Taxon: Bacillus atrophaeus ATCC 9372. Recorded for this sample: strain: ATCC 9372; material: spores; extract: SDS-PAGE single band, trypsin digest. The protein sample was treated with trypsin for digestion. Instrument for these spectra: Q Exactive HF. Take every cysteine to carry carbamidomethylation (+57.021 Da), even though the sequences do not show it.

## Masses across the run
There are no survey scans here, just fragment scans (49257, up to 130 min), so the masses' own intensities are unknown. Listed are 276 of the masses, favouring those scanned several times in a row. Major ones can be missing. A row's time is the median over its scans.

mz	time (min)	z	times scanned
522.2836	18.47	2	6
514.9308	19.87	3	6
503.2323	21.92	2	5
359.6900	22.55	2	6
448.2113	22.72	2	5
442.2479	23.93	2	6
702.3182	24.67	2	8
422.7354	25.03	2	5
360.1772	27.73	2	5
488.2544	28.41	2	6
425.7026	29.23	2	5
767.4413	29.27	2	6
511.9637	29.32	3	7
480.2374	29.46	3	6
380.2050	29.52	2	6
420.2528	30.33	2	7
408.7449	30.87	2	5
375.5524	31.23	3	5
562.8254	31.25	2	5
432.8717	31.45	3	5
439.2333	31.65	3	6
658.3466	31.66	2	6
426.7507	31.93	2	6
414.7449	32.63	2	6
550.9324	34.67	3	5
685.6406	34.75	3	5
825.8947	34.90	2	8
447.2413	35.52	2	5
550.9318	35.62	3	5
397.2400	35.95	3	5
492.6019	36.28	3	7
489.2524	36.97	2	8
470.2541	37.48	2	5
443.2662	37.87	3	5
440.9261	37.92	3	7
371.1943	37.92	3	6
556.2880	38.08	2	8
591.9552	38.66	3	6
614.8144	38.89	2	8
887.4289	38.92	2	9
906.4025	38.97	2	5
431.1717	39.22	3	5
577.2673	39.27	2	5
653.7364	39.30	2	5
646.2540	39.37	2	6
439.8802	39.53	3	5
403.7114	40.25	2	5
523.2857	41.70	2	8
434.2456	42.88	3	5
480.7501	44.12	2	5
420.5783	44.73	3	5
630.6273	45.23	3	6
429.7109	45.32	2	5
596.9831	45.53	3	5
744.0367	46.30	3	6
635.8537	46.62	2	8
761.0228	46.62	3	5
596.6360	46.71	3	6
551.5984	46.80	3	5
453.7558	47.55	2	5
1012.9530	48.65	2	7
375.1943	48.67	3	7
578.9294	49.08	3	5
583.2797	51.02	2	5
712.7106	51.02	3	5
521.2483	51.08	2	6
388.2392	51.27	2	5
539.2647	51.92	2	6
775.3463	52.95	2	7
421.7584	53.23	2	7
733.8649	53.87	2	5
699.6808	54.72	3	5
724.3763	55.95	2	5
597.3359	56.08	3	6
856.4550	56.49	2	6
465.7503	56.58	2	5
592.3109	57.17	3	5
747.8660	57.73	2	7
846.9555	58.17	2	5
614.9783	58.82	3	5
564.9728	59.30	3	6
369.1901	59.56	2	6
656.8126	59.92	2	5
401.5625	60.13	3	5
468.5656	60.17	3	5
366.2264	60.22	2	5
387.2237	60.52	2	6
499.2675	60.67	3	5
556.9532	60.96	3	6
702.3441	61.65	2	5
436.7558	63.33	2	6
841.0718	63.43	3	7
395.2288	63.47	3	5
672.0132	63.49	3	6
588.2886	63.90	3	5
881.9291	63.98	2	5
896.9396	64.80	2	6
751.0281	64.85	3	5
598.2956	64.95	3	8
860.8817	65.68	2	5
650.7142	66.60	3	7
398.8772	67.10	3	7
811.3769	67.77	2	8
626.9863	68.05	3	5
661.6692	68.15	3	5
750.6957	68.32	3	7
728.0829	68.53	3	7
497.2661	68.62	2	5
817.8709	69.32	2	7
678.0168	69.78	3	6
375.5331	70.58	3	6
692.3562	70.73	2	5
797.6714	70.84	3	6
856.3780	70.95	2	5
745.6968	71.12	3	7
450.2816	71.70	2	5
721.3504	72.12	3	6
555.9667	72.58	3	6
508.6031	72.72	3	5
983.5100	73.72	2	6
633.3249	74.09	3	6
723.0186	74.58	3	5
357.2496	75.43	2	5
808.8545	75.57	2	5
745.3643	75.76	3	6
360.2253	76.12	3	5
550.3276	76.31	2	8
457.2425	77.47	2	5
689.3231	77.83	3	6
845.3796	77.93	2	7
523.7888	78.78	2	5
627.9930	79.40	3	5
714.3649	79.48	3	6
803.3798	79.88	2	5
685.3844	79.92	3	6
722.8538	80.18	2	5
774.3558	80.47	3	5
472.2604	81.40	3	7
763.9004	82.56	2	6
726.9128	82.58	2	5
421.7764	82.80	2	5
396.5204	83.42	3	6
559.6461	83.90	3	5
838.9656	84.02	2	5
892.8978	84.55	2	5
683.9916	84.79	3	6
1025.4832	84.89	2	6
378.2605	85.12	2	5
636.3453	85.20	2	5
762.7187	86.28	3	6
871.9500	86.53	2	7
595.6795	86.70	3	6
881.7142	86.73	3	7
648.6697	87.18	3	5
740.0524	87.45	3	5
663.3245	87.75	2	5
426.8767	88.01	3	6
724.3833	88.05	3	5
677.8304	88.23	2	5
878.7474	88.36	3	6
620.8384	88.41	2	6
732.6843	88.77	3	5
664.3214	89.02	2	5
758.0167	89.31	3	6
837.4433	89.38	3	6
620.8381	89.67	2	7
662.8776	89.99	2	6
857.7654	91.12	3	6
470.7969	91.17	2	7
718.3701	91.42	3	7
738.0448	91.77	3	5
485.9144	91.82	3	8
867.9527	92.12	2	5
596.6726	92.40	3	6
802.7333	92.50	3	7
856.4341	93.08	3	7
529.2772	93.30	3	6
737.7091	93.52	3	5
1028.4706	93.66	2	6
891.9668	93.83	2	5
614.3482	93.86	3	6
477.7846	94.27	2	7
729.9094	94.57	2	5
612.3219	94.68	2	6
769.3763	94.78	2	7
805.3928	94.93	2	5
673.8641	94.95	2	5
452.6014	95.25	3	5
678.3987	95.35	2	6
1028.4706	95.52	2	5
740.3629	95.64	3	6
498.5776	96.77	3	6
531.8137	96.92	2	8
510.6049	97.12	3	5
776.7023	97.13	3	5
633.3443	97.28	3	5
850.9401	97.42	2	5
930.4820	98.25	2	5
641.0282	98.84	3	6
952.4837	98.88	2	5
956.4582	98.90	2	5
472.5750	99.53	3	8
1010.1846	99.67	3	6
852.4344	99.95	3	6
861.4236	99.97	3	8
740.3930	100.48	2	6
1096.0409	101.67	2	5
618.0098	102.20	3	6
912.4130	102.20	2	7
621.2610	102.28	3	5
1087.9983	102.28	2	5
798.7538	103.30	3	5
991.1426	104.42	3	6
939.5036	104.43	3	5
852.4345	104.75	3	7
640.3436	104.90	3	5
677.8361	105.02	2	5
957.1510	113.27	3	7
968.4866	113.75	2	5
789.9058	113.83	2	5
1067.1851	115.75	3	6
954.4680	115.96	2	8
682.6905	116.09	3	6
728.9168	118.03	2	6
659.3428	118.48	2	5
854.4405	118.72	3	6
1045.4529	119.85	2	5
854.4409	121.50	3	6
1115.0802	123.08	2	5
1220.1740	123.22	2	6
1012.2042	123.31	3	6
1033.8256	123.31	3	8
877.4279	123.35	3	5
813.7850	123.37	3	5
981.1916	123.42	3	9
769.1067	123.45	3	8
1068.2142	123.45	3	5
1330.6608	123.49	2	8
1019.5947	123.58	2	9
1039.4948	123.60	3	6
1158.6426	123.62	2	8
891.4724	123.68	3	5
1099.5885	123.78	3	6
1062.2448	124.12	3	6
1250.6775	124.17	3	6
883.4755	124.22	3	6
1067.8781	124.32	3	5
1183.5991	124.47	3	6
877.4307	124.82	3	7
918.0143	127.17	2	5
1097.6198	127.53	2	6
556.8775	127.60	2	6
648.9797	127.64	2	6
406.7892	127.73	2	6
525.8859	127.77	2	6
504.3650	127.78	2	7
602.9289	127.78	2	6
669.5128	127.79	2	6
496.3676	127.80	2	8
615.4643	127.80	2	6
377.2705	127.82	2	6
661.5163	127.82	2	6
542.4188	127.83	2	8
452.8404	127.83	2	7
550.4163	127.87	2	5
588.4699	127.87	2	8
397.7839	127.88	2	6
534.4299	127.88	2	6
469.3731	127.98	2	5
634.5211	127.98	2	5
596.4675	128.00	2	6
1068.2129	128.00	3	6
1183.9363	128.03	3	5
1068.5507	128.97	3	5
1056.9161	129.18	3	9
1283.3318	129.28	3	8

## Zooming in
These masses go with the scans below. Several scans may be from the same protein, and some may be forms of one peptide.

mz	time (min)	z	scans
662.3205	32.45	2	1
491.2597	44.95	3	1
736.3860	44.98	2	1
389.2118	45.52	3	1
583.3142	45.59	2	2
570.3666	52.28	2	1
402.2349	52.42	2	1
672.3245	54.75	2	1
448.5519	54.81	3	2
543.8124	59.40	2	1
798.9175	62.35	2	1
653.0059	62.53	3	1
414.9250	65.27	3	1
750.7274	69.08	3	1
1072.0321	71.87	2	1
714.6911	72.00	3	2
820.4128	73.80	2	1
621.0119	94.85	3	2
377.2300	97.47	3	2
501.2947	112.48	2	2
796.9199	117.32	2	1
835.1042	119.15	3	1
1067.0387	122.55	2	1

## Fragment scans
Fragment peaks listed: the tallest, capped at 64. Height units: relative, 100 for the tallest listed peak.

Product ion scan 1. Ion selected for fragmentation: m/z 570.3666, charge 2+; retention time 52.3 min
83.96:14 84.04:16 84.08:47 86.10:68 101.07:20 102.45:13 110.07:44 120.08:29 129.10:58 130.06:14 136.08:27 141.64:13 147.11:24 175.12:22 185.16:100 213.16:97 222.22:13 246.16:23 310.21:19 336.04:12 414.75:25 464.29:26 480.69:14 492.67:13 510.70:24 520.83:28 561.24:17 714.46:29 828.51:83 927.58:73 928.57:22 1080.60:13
Proposed peptides:
1. VLVNGQLLKR - confident
Peaks accounted for: 84.04 (immonium Q-NH3), 84.08 (immonium K-NH3), 86.10 (immonium L/I), 101.07 (immonium Q), 175.12 (y1), 185.16 (a2), 213.16 (b2), 414.75 (y7^2), 464.29 (y8^2), 520.83 (y9^2), 714.46 (y6), 828.51 (y7), 927.58 (y8)

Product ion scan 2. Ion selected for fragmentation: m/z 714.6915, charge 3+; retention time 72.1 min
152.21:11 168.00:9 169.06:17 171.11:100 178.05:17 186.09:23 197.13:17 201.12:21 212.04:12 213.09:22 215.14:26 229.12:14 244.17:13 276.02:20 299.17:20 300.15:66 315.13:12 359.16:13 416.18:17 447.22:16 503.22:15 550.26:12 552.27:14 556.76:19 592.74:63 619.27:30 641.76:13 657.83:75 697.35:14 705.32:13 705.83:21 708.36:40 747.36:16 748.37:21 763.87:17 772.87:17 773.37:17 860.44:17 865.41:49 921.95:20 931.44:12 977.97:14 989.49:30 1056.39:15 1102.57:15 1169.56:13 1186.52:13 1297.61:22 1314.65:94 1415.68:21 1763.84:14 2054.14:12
Proposed peptides:
1. AVEIGQETPDIELKGDNGEK - confident
Peaks accounted for: 171.11 (b2), 186.09 (internal GQ), 201.12 (internal VE-CO), 213.09 (internal PD), 229.12 (internal VE), 299.17 (internal IGQ), 300.15 (b3), 315.13 (internal GQE), 416.18 (internal GQET), 447.22 (y4), 619.27 (y6), 657.83 (y12^2), 708.36 (y13^2), 747.36 (y7), 763.87 (y14-H2O^2), 772.87 (y14^2), 773.37 (y14^2 M+1), 860.44 (y8), 865.41 (y16^2), 921.95 (y17^2), 977.97 (y18-NH3^2), 989.49 (y9), 1102.57 (y10), 1297.61 (y12-NH3), 1314.65 (y12), 1415.68 (y13)

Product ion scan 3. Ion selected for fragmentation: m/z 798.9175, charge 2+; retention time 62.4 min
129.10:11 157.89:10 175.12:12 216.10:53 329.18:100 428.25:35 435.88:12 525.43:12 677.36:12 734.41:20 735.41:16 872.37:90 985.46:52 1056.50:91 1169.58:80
Proposed peptides:
1. SQLVIAIGCTGGQHR - confident
Peaks accounted for: 175.12 (y1), 216.10 (b2), 329.18 (b3), 428.25 (b4), 872.37 (y8), 985.46 (y9), 1056.50 (y10), 1169.58 (y11)

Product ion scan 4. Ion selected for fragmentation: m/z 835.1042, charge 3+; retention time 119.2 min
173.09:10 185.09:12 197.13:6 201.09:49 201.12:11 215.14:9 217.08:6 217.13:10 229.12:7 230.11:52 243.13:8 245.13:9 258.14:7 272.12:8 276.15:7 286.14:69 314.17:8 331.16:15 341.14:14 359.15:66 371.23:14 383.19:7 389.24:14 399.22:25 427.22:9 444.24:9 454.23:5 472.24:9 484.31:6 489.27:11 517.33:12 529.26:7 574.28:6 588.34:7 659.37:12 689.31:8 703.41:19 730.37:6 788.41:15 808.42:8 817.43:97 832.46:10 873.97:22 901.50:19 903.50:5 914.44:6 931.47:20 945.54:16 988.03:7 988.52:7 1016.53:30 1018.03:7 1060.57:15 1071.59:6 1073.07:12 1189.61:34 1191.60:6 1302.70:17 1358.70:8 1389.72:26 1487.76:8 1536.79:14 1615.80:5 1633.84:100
Proposed peptides:
1. SAAEIGIDLPFSIEDLEWKLEK - confident
Peaks accounted for: 173.09 (internal AE-CO), 201.09 (internal AE), 215.14 (internal EI-CO), 217.13 (internal PF-CO), 229.12 (internal ID), 230.11 (b3), 243.13 (internal EI), 245.13 (internal PF), 258.14 (y2-H2O), 272.12 (internal AAE), 276.15 (y2), 286.14 (internal GID), 314.17 (internal AEI), 331.16 (a4), 341.14 (b4-H2O), 359.15 (b4), 389.24 (y3), 399.22 (internal IGID), 444.24 (a5), 454.23 (b5-H2O), 472.24 (b5), 517.33 (y4), 529.26 (b6), 574.28 (internal PFSIE), 689.31 (internal PFSIED), 703.41 (y5), 808.42 (y13-H2O^2), 817.43 (y13^2), 832.46 (y6), 873.97 (y14^2), 931.47 (y15^2), 945.54 (y7), 1016.53 (y17^2), 1060.57 (y8), 1073.07 (y18^2), 1189.61 (y9), 1302.70 (y10), 1389.72 (y11), 1536.79 (y12), 1633.84 (y13)

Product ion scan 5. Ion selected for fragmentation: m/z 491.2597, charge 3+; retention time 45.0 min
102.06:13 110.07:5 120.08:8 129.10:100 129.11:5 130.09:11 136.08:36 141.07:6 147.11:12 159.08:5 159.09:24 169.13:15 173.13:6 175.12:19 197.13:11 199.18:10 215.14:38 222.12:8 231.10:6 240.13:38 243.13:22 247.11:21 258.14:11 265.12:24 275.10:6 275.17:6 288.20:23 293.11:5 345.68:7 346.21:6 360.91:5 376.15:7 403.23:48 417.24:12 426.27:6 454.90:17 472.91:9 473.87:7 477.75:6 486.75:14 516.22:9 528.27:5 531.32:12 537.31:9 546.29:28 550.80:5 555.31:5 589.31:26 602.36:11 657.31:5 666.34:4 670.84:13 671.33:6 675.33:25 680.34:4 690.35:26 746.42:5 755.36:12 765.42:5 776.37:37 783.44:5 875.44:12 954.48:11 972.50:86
Proposed peptides:
1. LEEKPVTEEELR - confident
Peaks accounted for: 102.06 (immonium E), 129.11 (immonium R), 175.12 (y1), 215.14 (a2), 243.13 (b2), 288.20 (y2), 417.24 (y3), 426.27 (internal KPVT), 477.75 (y8-H2O^2), 486.75 (y8^2), 546.29 (y4), 550.80 (y9^2), 657.31 (y5-H2O), 670.84 (y11-H2O^2), 671.33 (y11-NH3^2), 675.33 (y5), 776.37 (y6), 875.44 (y7), 954.48 (y8-H2O), 972.50 (y8)

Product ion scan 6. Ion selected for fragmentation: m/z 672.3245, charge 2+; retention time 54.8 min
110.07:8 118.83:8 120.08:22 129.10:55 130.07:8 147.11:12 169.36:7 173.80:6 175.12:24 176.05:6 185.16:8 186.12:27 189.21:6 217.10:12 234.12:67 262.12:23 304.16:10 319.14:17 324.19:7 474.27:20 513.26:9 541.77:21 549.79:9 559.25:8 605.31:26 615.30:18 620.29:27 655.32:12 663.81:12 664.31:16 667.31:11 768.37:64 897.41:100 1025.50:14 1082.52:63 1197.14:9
Proposed peptides:
1. NFGKEYMGIER - confident
Peaks accounted for: 120.08 (immonium F), 175.12 (y1), 186.12 (internal GK), 234.12 (a2), 262.12 (b2), 304.16 (y2), 319.14 (b3), 474.27 (y4), 513.26 (y8^2), 541.77 (y9^2), 559.25 (b5-NH3), 605.31 (y5), 615.30 (y10^2), 663.81 (parent-NH3^2), 664.31 (parent-NH3^2 M+1), 768.37 (y6), 897.41 (y7), 1025.50 (y8), 1082.52 (y9)

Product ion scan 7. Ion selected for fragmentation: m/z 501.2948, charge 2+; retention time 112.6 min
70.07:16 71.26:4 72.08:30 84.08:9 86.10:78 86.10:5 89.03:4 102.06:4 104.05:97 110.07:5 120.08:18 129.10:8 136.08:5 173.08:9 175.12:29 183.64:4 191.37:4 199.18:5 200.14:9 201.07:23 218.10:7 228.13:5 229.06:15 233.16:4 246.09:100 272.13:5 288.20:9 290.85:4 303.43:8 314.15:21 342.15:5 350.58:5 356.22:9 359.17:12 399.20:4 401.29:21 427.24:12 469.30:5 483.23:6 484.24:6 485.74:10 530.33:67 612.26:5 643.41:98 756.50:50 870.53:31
Proposed peptides:
1. MNILELIR - confident
Peaks accounted for: 86.10 (immonium L/I), 102.06 (immonium E), 104.05 (immonium M), 175.12 (y1), 200.14 (internal NI-CO), 218.10 (a2), 228.13 (internal NI), 229.06 (b2-NH3), 246.09 (b2), 288.20 (y2), 342.15 (b3-NH3), 356.22 (internal ILE), 359.17 (b3), 401.29 (y3), 469.30 (internal ILEL), 530.33 (y4), 643.41 (y5), 756.50 (y6), 870.53 (y7)

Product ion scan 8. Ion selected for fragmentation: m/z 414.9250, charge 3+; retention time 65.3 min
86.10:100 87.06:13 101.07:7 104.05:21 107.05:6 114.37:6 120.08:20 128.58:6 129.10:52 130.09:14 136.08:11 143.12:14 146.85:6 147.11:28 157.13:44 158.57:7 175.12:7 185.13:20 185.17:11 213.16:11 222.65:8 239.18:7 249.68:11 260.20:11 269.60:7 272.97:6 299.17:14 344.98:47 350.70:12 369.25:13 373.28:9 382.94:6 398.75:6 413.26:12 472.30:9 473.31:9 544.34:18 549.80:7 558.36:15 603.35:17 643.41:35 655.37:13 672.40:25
Proposed peptides:
1. MKVLVNGQLLK - confident
Peaks accounted for: 86.10 (immonium L/I), 87.06 (immonium N), 101.07 (immonium Q), 104.05 (immonium M), 129.10 (y1-H2O), 130.09 (y1-NH3), 147.11 (y1), 260.20 (y2), 373.28 (y3), 472.30 (b4), 558.36 (y5), 655.37 (y6-NH3), 672.40 (y6)

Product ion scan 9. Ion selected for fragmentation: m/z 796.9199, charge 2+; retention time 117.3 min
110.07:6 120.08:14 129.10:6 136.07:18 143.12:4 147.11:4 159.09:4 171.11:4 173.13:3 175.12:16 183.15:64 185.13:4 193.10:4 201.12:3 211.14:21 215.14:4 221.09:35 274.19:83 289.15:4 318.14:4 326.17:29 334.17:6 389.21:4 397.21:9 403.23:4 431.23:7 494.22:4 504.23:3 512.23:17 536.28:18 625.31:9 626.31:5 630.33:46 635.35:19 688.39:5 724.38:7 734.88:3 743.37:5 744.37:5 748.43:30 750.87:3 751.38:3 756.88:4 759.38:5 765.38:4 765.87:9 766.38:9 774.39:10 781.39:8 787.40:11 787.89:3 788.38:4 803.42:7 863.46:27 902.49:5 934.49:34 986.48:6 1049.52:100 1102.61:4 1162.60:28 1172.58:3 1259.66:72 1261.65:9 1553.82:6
Proposed peptides:
1. YGLPIDADLVFDVR - confident
Peaks accounted for: 120.08 (immonium F), 136.07 (immonium Y), 143.12 (internal GL-CO), 171.11 (internal GL), 175.12 (y1), 183.15 (internal LP-CO), 193.10 (a2), 211.14 (internal LP), 221.09 (b2), 274.19 (y2), 326.17 (internal PID), 334.17 (b3), 389.21 (y3), 397.21 (internal PIDA), 403.23 (a4), 431.23 (b4), 512.23 (internal PIDAD), 536.28 (y4), 625.31 (internal PIDADL), 630.33 (y11^2), 635.35 (y5), 748.43 (y6), 863.46 (y7), 934.49 (y8), 1049.52 (y9), 1162.60 (y10), 1259.66 (y11)
Likely also present: QFHHDIQTMFSLVDSIIAER [z=3] - 688.39 (y6), 803.42 (y7), 902.49 (y8), 1102.61 (y10)

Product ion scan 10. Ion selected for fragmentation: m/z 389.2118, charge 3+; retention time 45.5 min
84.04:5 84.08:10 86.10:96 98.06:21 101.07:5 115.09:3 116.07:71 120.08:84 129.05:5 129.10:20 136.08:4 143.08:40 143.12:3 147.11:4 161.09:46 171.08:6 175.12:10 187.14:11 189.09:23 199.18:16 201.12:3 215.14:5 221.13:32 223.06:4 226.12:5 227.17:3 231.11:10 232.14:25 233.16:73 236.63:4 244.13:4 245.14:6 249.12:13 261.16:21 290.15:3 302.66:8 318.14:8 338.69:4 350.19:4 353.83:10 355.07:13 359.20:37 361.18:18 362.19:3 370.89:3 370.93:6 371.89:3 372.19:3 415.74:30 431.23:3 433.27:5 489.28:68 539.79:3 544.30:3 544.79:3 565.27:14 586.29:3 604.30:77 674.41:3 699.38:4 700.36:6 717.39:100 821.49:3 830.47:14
Proposed peptides:
1. STFIIDKEGR - confident
Peaks accounted for: 84.04 (immonium E-H2O), 84.08 (immonium K-NH3), 86.10 (immonium L/I), 120.08 (immonium F), 161.09 (a2), 171.08 (b2-H2O), 175.12 (y1), 189.09 (b2), 199.18 (internal II-CO), 221.13 (internal TF-CO), 227.17 (internal II), 231.11 (internal TF-H2O), 232.14 (y2), 233.16 (internal FI-CO), 236.63 (y4-NH3^2), 244.13 (internal DK), 245.14 (y4^2), 249.12 (internal TF), 261.16 (internal FI), 302.66 (y5^2), 318.14 (b3-H2O), 350.19 (y6-H2O^2), 359.20 (y6^2), 361.18 (y3), 415.74 (y7^2), 431.23 (b4-H2O), 489.28 (y4), 539.79 (y9^2), 586.29 (y5-H2O), 604.30 (y5), 699.38 (y6-H2O), 700.36 (y6-NH3), 717.39 (y6), 830.47 (y7)

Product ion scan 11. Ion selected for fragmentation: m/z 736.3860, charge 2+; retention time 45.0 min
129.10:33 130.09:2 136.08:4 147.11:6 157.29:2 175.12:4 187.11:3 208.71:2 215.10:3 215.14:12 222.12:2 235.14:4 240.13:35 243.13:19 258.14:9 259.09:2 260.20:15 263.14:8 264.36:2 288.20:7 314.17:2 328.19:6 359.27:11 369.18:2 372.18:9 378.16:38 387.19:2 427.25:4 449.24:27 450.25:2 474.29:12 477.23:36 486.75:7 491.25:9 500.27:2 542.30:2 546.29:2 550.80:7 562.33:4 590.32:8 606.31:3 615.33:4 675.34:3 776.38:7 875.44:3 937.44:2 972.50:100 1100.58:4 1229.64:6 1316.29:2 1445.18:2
The same neutral mass as scan 5, at another charge and at about the same time. The peaks in common include that scan's y2, y4, y5, y6, y7, y8, y8^2 and y9^2.
Proposed peptides:
1. LEEKPVTEEELR - confident
Peaks accounted for: 175.12 (y1), 215.14 (a2), 243.13 (b2), 288.20 (y2), 372.18 (b3), 387.19 (internal EEK), 486.75 (y8^2), 500.27 (b4), 546.29 (y4), 550.80 (y9^2), 606.31 (y10-H2O^2), 615.33 (y10^2), 675.34 (y5), 776.38 (y6), 875.44 (y7), 972.50 (y8), 1100.58 (y9), 1229.64 (y10)

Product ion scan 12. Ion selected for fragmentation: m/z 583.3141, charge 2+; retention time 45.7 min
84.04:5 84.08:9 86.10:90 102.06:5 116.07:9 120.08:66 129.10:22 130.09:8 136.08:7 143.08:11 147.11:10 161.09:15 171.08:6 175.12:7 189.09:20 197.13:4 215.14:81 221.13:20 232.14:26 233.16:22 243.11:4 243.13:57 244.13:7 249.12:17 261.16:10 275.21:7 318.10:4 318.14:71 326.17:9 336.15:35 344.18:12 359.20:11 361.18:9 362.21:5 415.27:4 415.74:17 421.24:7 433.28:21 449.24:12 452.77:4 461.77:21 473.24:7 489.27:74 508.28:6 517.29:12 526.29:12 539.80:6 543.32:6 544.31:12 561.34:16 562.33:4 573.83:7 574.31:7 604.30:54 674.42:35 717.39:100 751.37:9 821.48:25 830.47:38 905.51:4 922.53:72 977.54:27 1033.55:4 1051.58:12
The same neutral mass as scan 10, at another charge and at about the same time. Recurring here: that scan's y3, y4, y5, y6, y6^2, y7, y7^2 and y9^2.
Proposed peptides:
1. STFIIDKEGR - confident
Peaks accounted for: 84.04 (immonium E-H2O), 84.08 (immonium K-NH3), 86.10 (immonium L/I), 102.06 (immonium E), 120.08 (immonium F), 161.09 (a2), 171.08 (b2-H2O), 175.12 (y1), 189.09 (b2), 221.13 (internal TF-CO), 232.14 (y2), 233.16 (internal FI-CO), 249.12 (internal TF), 261.16 (internal FI), 318.14 (b3-H2O), 336.15 (b3), 359.20 (y6^2), 361.18 (y3), 362.21 (internal TFI), 415.74 (y7^2), 421.24 (a4), 449.24 (b4), 489.27 (y4), 539.80 (y9^2), 544.31 (b5-H2O), 574.31 (parent-H2O^2), 604.30 (y5), 717.39 (y6), 830.47 (y7), 977.54 (y8)
Likely also present: LETFLQGTKK [z=2] - 147.11 (y1), 243.13 (b2), 275.21 (y2), 344.18 (b3), 433.28 (y4), 561.34 (y5), 674.42 (y6), 821.48 (y7), 922.53 (y8), 1051.58 (y9)

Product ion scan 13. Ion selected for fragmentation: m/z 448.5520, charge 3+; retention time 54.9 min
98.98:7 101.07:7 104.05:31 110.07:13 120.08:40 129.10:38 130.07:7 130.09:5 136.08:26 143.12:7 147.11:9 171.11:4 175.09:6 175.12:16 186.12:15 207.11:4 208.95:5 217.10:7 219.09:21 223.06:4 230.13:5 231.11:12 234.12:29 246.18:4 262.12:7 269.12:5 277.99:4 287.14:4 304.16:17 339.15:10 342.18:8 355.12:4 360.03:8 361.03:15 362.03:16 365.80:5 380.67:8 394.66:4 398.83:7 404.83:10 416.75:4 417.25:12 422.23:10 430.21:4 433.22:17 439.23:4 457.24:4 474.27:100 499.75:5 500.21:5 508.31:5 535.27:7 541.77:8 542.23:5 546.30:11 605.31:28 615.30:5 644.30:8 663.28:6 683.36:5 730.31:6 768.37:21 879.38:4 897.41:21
The same neutral mass as scan 6, at another charge and at about the same time. Shared peaks include scan 6's y1, y2, y4, y5, y6, y7, y9^2 and y10^2.
Proposed peptides:
1. NFGKEYMGIER - confident
Peaks accounted for: 104.05 (immonium M), 120.08 (immonium F), 136.08 (immonium Y), 143.12 (internal GI-CO), 171.11 (internal GI), 175.12 (y1), 186.12 (internal GK), 234.12 (a2), 262.12 (b2), 287.14 (y2-NH3), 304.16 (y2), 417.25 (y3), 430.21 (b4-NH3), 457.24 (y4-NH3), 474.27 (y4), 541.77 (y9^2), 605.31 (y5), 615.30 (y10^2), 768.37 (y6), 897.41 (y7)

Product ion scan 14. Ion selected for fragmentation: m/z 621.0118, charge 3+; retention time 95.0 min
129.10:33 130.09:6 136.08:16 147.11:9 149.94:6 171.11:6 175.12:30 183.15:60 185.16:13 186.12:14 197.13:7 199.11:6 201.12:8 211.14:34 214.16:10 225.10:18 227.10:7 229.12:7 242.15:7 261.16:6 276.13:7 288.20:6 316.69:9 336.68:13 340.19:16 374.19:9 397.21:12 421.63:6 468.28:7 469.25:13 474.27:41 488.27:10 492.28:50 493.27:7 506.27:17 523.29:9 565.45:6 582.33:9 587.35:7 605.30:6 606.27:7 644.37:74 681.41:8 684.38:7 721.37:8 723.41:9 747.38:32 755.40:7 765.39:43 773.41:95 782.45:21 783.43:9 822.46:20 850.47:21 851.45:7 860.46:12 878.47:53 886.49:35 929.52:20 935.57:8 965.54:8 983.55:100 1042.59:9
Proposed peptides:
1. SHPLATTGLPLEGIGIER - confident
Peaks accounted for: 171.11 (internal GL), 175.12 (y1), 183.15 (internal PL-CO), 211.14 (internal PL), 225.10 (b2), 340.19 (internal PLE), 374.19 (b8-H2O^2), 397.21 (internal PLEG), 474.27 (y4), 488.27 (b10^2), 492.28 (y9^2), 506.27 (b5), 587.35 (y5), 644.37 (y6), 747.38 (b8-H2O), 755.40 (y7-H2O), 765.39 (b8), 773.41 (y7), 850.47 (a9), 860.46 (b9-H2O), 878.47 (b9), 886.49 (y8), 965.54 (y9-H2O), 983.55 (y9)

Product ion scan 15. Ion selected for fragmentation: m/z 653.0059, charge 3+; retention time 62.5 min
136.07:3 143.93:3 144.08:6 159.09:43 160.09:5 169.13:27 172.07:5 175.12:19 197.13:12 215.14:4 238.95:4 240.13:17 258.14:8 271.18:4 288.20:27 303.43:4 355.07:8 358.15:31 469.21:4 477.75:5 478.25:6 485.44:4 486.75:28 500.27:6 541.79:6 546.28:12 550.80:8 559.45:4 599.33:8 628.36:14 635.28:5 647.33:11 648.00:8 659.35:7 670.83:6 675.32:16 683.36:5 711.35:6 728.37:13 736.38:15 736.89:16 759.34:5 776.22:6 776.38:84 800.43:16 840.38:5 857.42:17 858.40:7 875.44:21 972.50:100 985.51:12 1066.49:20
Against scan 11, this peptide measures about 485.24 Da heavier. The peaks in common include scan 11's y2, y4, y5, y6, y7, y8, y8^2 and y9^2. Moved by the same mass: that scan's b2 to 728.37 (b6 here), b3 to 857.42 (b7 here), b4 to 985.51 (b8 here).
Proposed peptides:
1. NGWKLEEKPVTEEELR - confident
Peaks accounted for: 144.08 (a2), 159.09 (immonium W), 160.09 (immonium W M+1), 169.13 (internal PV-CO), 172.07 (b2), 175.12 (y1), 197.13 (internal PV), 240.13 (internal EK-H2O), 258.14 (internal EK), 271.18 (y2-NH3), 288.20 (y2), 358.15 (b3), 469.21 (b4-NH3), 477.75 (y8-H2O^2), 478.25 (y8-H2O^2 M+1), 486.75 (y8^2), 500.27 (internal KLEE), 541.79 (b9^2), 546.28 (y4), 550.80 (y9^2), 599.33 (b5), 647.33 (parent-NH3^3), 670.83 (y11-H2O^2), 675.32 (y5), 711.35 (b6-NH3), 728.37 (b6), 736.38 (y12^2), 736.89 (y12^2 M+1), 776.38 (y6), 800.43 (y13^2), 840.38 (b7-NH3), 857.42 (b7), 875.44 (y7), 972.50 (y8), 985.51 (b8)

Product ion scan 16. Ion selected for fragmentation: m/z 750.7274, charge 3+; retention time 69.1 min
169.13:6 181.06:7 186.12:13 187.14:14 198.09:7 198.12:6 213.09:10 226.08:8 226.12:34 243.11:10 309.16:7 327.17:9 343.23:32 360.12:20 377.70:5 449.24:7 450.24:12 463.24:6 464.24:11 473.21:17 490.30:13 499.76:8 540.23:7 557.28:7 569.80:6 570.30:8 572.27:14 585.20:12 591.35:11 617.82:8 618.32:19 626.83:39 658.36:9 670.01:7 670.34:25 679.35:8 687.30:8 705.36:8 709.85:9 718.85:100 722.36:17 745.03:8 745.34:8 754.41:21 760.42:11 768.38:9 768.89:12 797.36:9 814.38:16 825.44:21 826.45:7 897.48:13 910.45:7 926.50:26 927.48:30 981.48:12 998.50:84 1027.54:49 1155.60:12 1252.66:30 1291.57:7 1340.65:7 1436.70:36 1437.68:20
Proposed peptides:
1. KHQYEAGLAPQTTAYTFPVK - confident
Peaks accounted for: 198.12 (internal PQ-CO), 226.12 (internal PQ), 309.16 (internal PQT-H2O), 327.17 (internal PQT), 343.23 (y3), 464.24 (b8^2), 490.30 (y4), 499.76 (b9^2), 557.28 (b4), 569.80 (y10-NH3^2), 570.30 (y10-NH3^2 M+1), 591.35 (y5), 617.82 (y11-H2O^2), 618.32 (y11-NH3^2), 626.83 (y11^2), 754.41 (y6), 797.36 (b7-NH3), 814.38 (b7), 825.44 (y7), 910.45 (b8-NH3), 926.50 (y8), 927.48 (b8), 981.48 (b9-NH3), 998.50 (b9), 1027.54 (y9), 1155.60 (y10), 1252.66 (y11)

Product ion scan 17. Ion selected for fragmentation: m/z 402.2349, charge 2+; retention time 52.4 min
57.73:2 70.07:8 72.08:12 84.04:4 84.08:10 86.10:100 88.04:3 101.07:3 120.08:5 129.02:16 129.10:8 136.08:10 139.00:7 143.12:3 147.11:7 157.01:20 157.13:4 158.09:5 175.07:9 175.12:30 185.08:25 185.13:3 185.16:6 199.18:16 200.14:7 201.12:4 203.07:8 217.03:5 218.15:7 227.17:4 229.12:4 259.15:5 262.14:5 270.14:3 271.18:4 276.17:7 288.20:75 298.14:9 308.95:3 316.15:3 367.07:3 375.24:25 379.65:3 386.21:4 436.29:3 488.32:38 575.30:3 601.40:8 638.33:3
Proposed peptides:
1. DSILVTR - confident
Peaks accounted for: 72.08 (immonium V), 86.10 (immonium L/I), 88.04 (a1), 158.09 (y1-NH3), 175.07 (a2), 175.12 (y1), 199.18 (internal IL-CO), 201.12 (internal SI), 203.07 (b2), 227.17 (internal IL), 276.17 (y2), 298.14 (b3-H2O), 316.15 (b3), 375.24 (y3), 488.32 (y4), 601.40 (y5)

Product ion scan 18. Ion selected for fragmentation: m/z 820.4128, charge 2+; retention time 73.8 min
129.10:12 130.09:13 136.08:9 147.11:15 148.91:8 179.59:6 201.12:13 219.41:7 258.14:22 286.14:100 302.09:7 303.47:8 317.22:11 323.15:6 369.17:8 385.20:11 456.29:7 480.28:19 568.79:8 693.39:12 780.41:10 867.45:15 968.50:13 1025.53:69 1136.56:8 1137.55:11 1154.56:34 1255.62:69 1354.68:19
Proposed peptides:
1. DGIVTEGTSSNVYAVK - confident
Peaks accounted for: 129.10 (y1-H2O), 130.09 (y1-NH3), 136.08 (immonium Y), 147.11 (y1), 201.12 (internal VT), 258.14 (a3), 286.14 (b3), 317.22 (y3), 385.20 (b4), 480.28 (y4), 693.39 (y6), 780.41 (y7), 867.45 (y8), 968.50 (y9), 1025.53 (y10), 1136.56 (y11-H2O), 1137.55 (y11-NH3), 1154.56 (y11), 1255.62 (y12), 1354.68 (y13)

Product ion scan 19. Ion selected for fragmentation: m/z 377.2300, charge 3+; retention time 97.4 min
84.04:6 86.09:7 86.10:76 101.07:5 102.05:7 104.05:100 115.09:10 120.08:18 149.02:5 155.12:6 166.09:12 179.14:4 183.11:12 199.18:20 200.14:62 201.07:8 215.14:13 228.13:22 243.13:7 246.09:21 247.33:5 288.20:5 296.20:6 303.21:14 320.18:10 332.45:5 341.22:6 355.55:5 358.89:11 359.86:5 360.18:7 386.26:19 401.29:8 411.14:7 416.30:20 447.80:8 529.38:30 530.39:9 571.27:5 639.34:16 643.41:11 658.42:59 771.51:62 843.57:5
Against scan 7, the neutral mass is about 128.09 Da heavier. Shared peaks include scan 7's b2. Shifted by that mass: scan 7's y1 to 303.21 (y2 here), y2 to 416.30 (y3 here), y3 to 529.38 (y4 here), y4 to 658.42 (y5 here), y5 to 771.51 (y6 here).
Proposed peptides:
1. MNILELIRK - confident
Peaks accounted for: 84.04 (immonium E-H2O), 86.10 (immonium L/I), 102.05 (immonium E), 104.05 (immonium M), 200.14 (y3-NH3^2), 215.14 (internal LE-CO), 228.13 (internal NI), 243.13 (internal LE), 246.09 (b2), 303.21 (y2), 341.22 (internal NIL), 386.26 (y6^2), 416.30 (y3), 529.38 (y4), 658.42 (y5), 771.51 (y6)

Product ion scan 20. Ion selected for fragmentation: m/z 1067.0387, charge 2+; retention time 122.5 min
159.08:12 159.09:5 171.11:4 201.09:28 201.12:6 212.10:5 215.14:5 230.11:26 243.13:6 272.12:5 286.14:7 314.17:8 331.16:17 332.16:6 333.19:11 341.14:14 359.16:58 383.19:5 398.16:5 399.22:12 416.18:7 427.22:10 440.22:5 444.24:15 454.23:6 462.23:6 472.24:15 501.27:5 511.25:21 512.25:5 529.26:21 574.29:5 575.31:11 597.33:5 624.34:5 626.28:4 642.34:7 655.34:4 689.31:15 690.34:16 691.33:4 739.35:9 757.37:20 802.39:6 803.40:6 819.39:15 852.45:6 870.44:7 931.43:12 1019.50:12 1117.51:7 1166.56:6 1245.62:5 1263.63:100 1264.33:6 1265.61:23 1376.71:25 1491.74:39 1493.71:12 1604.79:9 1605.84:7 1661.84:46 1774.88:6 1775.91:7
Compared with scan 4, the neutral mass is about 370.23 Da lighter. Shared peaks include scan 4's b3, b4, b5 and b6. Shifted by that mass: scan 4's y5 to 333.19 (y2 here), y6 to 462.23 (y3 here), y7 to 575.31 (y4 here), y8 to 690.34 (y5 here), y9 to 819.39 (y6 here).
Proposed peptides:
1. SAAEIGIDLPFSIEDLEWK - confident
Peaks accounted for: 159.08 (b2), 159.09 (immonium W), 171.11 (internal IG), 201.09 (internal AE), 201.12 (internal SI), 212.10 (b3-H2O), 215.14 (internal EI-CO), 230.11 (b3), 243.13 (internal EI), 272.12 (internal AAE), 286.14 (internal GID), 314.17 (internal AEI), 331.16 (a4), 332.16 (internal PFS), 333.19 (y2), 341.14 (b4-H2O), 359.16 (b4), 399.22 (internal IGID), 454.23 (b5-H2O), 462.23 (y3), 472.24 (b5), 501.27 (a6), 511.25 (b6-H2O), 529.26 (b6), 574.29 (internal PFSIE), 575.31 (y4), 624.34 (b7-H2O), 642.34 (b7), 689.31 (internal PFSIED), 690.34 (y5), 739.35 (b8-H2O), 757.37 (b8), 819.39 (y6), 852.45 (b9-H2O), 870.44 (b9), 1019.50 (y8), 1166.56 (y9), 1245.62 (y10-H2O), 1263.63 (y10), 1376.71 (y11), 1491.74 (y12), 1604.79 (y13), 1661.84 (y14)

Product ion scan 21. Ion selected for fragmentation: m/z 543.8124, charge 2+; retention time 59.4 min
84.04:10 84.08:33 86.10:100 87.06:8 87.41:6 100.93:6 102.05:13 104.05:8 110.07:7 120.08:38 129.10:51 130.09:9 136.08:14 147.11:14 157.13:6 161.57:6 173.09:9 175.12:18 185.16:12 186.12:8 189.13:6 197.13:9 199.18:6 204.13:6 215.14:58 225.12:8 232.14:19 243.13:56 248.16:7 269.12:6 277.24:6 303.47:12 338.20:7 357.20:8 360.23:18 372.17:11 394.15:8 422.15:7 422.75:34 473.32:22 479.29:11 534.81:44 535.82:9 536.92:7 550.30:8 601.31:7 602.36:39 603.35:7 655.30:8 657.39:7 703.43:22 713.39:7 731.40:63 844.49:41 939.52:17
Proposed peptides:
1. ELLEELKGR - confident
Peaks accounted for: 84.04 (immonium E-H2O), 84.08 (immonium K-NH3), 86.10 (immonium L/I), 102.05 (a1), 175.12 (y1), 186.12 (internal KG), 215.14 (a2), 225.12 (b2-H2O), 232.14 (y2), 243.13 (b2), 338.20 (b3-H2O), 357.20 (y6-H2O^2), 360.23 (y3), 372.17 (internal LEE), 422.75 (y7^2), 473.32 (y4), 479.29 (y8^2), 534.81 (parent-H2O^2), 602.36 (y5), 713.39 (y6-H2O), 731.40 (y6), 844.49 (y7)

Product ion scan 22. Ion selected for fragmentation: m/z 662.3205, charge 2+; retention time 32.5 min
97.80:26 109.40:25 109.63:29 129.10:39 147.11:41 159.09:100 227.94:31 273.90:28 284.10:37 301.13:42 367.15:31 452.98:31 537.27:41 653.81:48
Proposed peptides:
1. WNETQKFNEK - fairly confident
Peaks accounted for: 129.10 (y1-H2O), 147.11 (y1), 159.09 (immonium W), 284.10 (b2-NH3), 301.13 (b2), 537.27 (y4), 653.81 (parent-NH3^2)

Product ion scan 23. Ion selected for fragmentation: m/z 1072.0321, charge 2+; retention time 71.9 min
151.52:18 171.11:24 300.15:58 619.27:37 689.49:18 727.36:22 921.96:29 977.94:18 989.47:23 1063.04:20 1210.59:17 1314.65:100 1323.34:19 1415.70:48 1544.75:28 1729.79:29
Proposed peptides:
1. AVEIGQETPDIELKGDNGEK with an M+1 precursor - fairly confident
Peaks accounted for: 171.11 (b2), 300.15 (b3), 619.27 (y6), 727.36 (b7), 921.96 (y17^2), 989.47 (y9), 1063.04 (parent-NH3^2), 1314.65 (y12), 1415.70 (y13), 1544.75 (y14), 1729.79 (y16)

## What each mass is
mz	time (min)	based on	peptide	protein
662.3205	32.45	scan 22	WNETQKFNEK	Nucleotide-binding protein (A0ABM5M1D5)
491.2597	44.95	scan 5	LEEKPVTEEELR	D-alanine aminotransferase (A0ABN3Z7J8)
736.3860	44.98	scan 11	LEEKPVTEEELR	D-alanine aminotransferase (A0ABN3Z7J8)
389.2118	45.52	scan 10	STFIIDKEGR	thioredoxin-dependent peroxiredoxin (A0ABM5LUJ2)
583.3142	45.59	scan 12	STFIIDKEGR	thioredoxin-dependent peroxiredoxin (A0ABM5LUJ2)
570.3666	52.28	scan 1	VLVNGQLLKR	D-alanine aminotransferase (A0ABN3Z7J8)
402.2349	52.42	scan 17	DSILVTR	Nucleotide-binding protein (A0ABM5M1D5)
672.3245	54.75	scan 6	NFGKEYMGIER	thioredoxin-dependent peroxiredoxin (A0ABM5LUJ2)
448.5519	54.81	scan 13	NFGKEYMGIER	thioredoxin-dependent peroxiredoxin (A0ABM5LUJ2)
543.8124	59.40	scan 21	ELLEELKGR	Nucleotide-binding protein (A0ABM5M1D5)
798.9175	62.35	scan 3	SQLVIAIGCTGGQHR	Nucleotide-binding protein (A0ABM5M1D5)
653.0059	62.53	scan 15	NGWKLEEKPVTEEELR	D-alanine aminotransferase (A0ABN3Z7J8)
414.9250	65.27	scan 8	MKVLVNGQLLK	D-alanine aminotransferase (A0ABN3Z7J8)
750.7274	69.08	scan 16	KHQYEAGLAPQTTAYTFPVK	D-alanine aminotransferase (A0ABN3Z7J8)
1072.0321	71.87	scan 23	AVEIGQETPDIELKGDNGEK with an M+1 precursor	thioredoxin-dependent peroxiredoxin (A0ABM5LUJ2)
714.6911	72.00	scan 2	AVEIGQETPDIELKGDNGEK	thioredoxin-dependent peroxiredoxin (A0ABM5LUJ2)
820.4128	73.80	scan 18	DGIVTEGTSSNVYAVK	D-alanine aminotransferase (A0ABN3Z7J8)
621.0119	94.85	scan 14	SHPLATTGLPLEGIGIER	Nucleotide-binding protein (A0ABM5M1D5)
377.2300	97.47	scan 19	MNILELIRK	D-alanine aminotransferase (A0ABN3Z7J8)
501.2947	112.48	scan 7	MNILELIR	D-alanine aminotransferase (A0ABN3Z7J8)
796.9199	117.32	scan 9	YGLPIDADLVFDVR	Nucleotide-binding protein (A0ABM5M1D5)
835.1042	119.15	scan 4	SAAEIGIDLPFSIEDLEWKLEK	D-alanine aminotransferase (A0ABN3Z7J8)
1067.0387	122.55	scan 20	SAAEIGIDLPFSIEDLEWK	D-alanine aminotransferase (A0ABN3Z7J8)

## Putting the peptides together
- Scans 1, 4, 5, 7, 8, 11, 15, 16, 18, 19 and 20: 10 peptides of D-alanine aminotransferase (BATR1942_02460, A0ABN3Z7J8). These scans cover residues 1-12, 54-75, 99-118, 171-186 and 206-230 of its 284 residues.
- Scans 2, 6, 10, 12, 13 and 23: 3 peptides of thioredoxin-dependent peroxiredoxin (BATR1942_01935, A0ABM5LUJ2). These scans cover residues 2-21 and 110-130 of its 157 residues.
- Scans 3, 9, 14, 17, 21 and 22: 6 peptides of Nucleotide-binding protein (BATR1942_15290, A0ABM5M1D5). These scans cover residues 101-107, 114-140, 182-195, 223-232 and 250-264 of its 295 residues.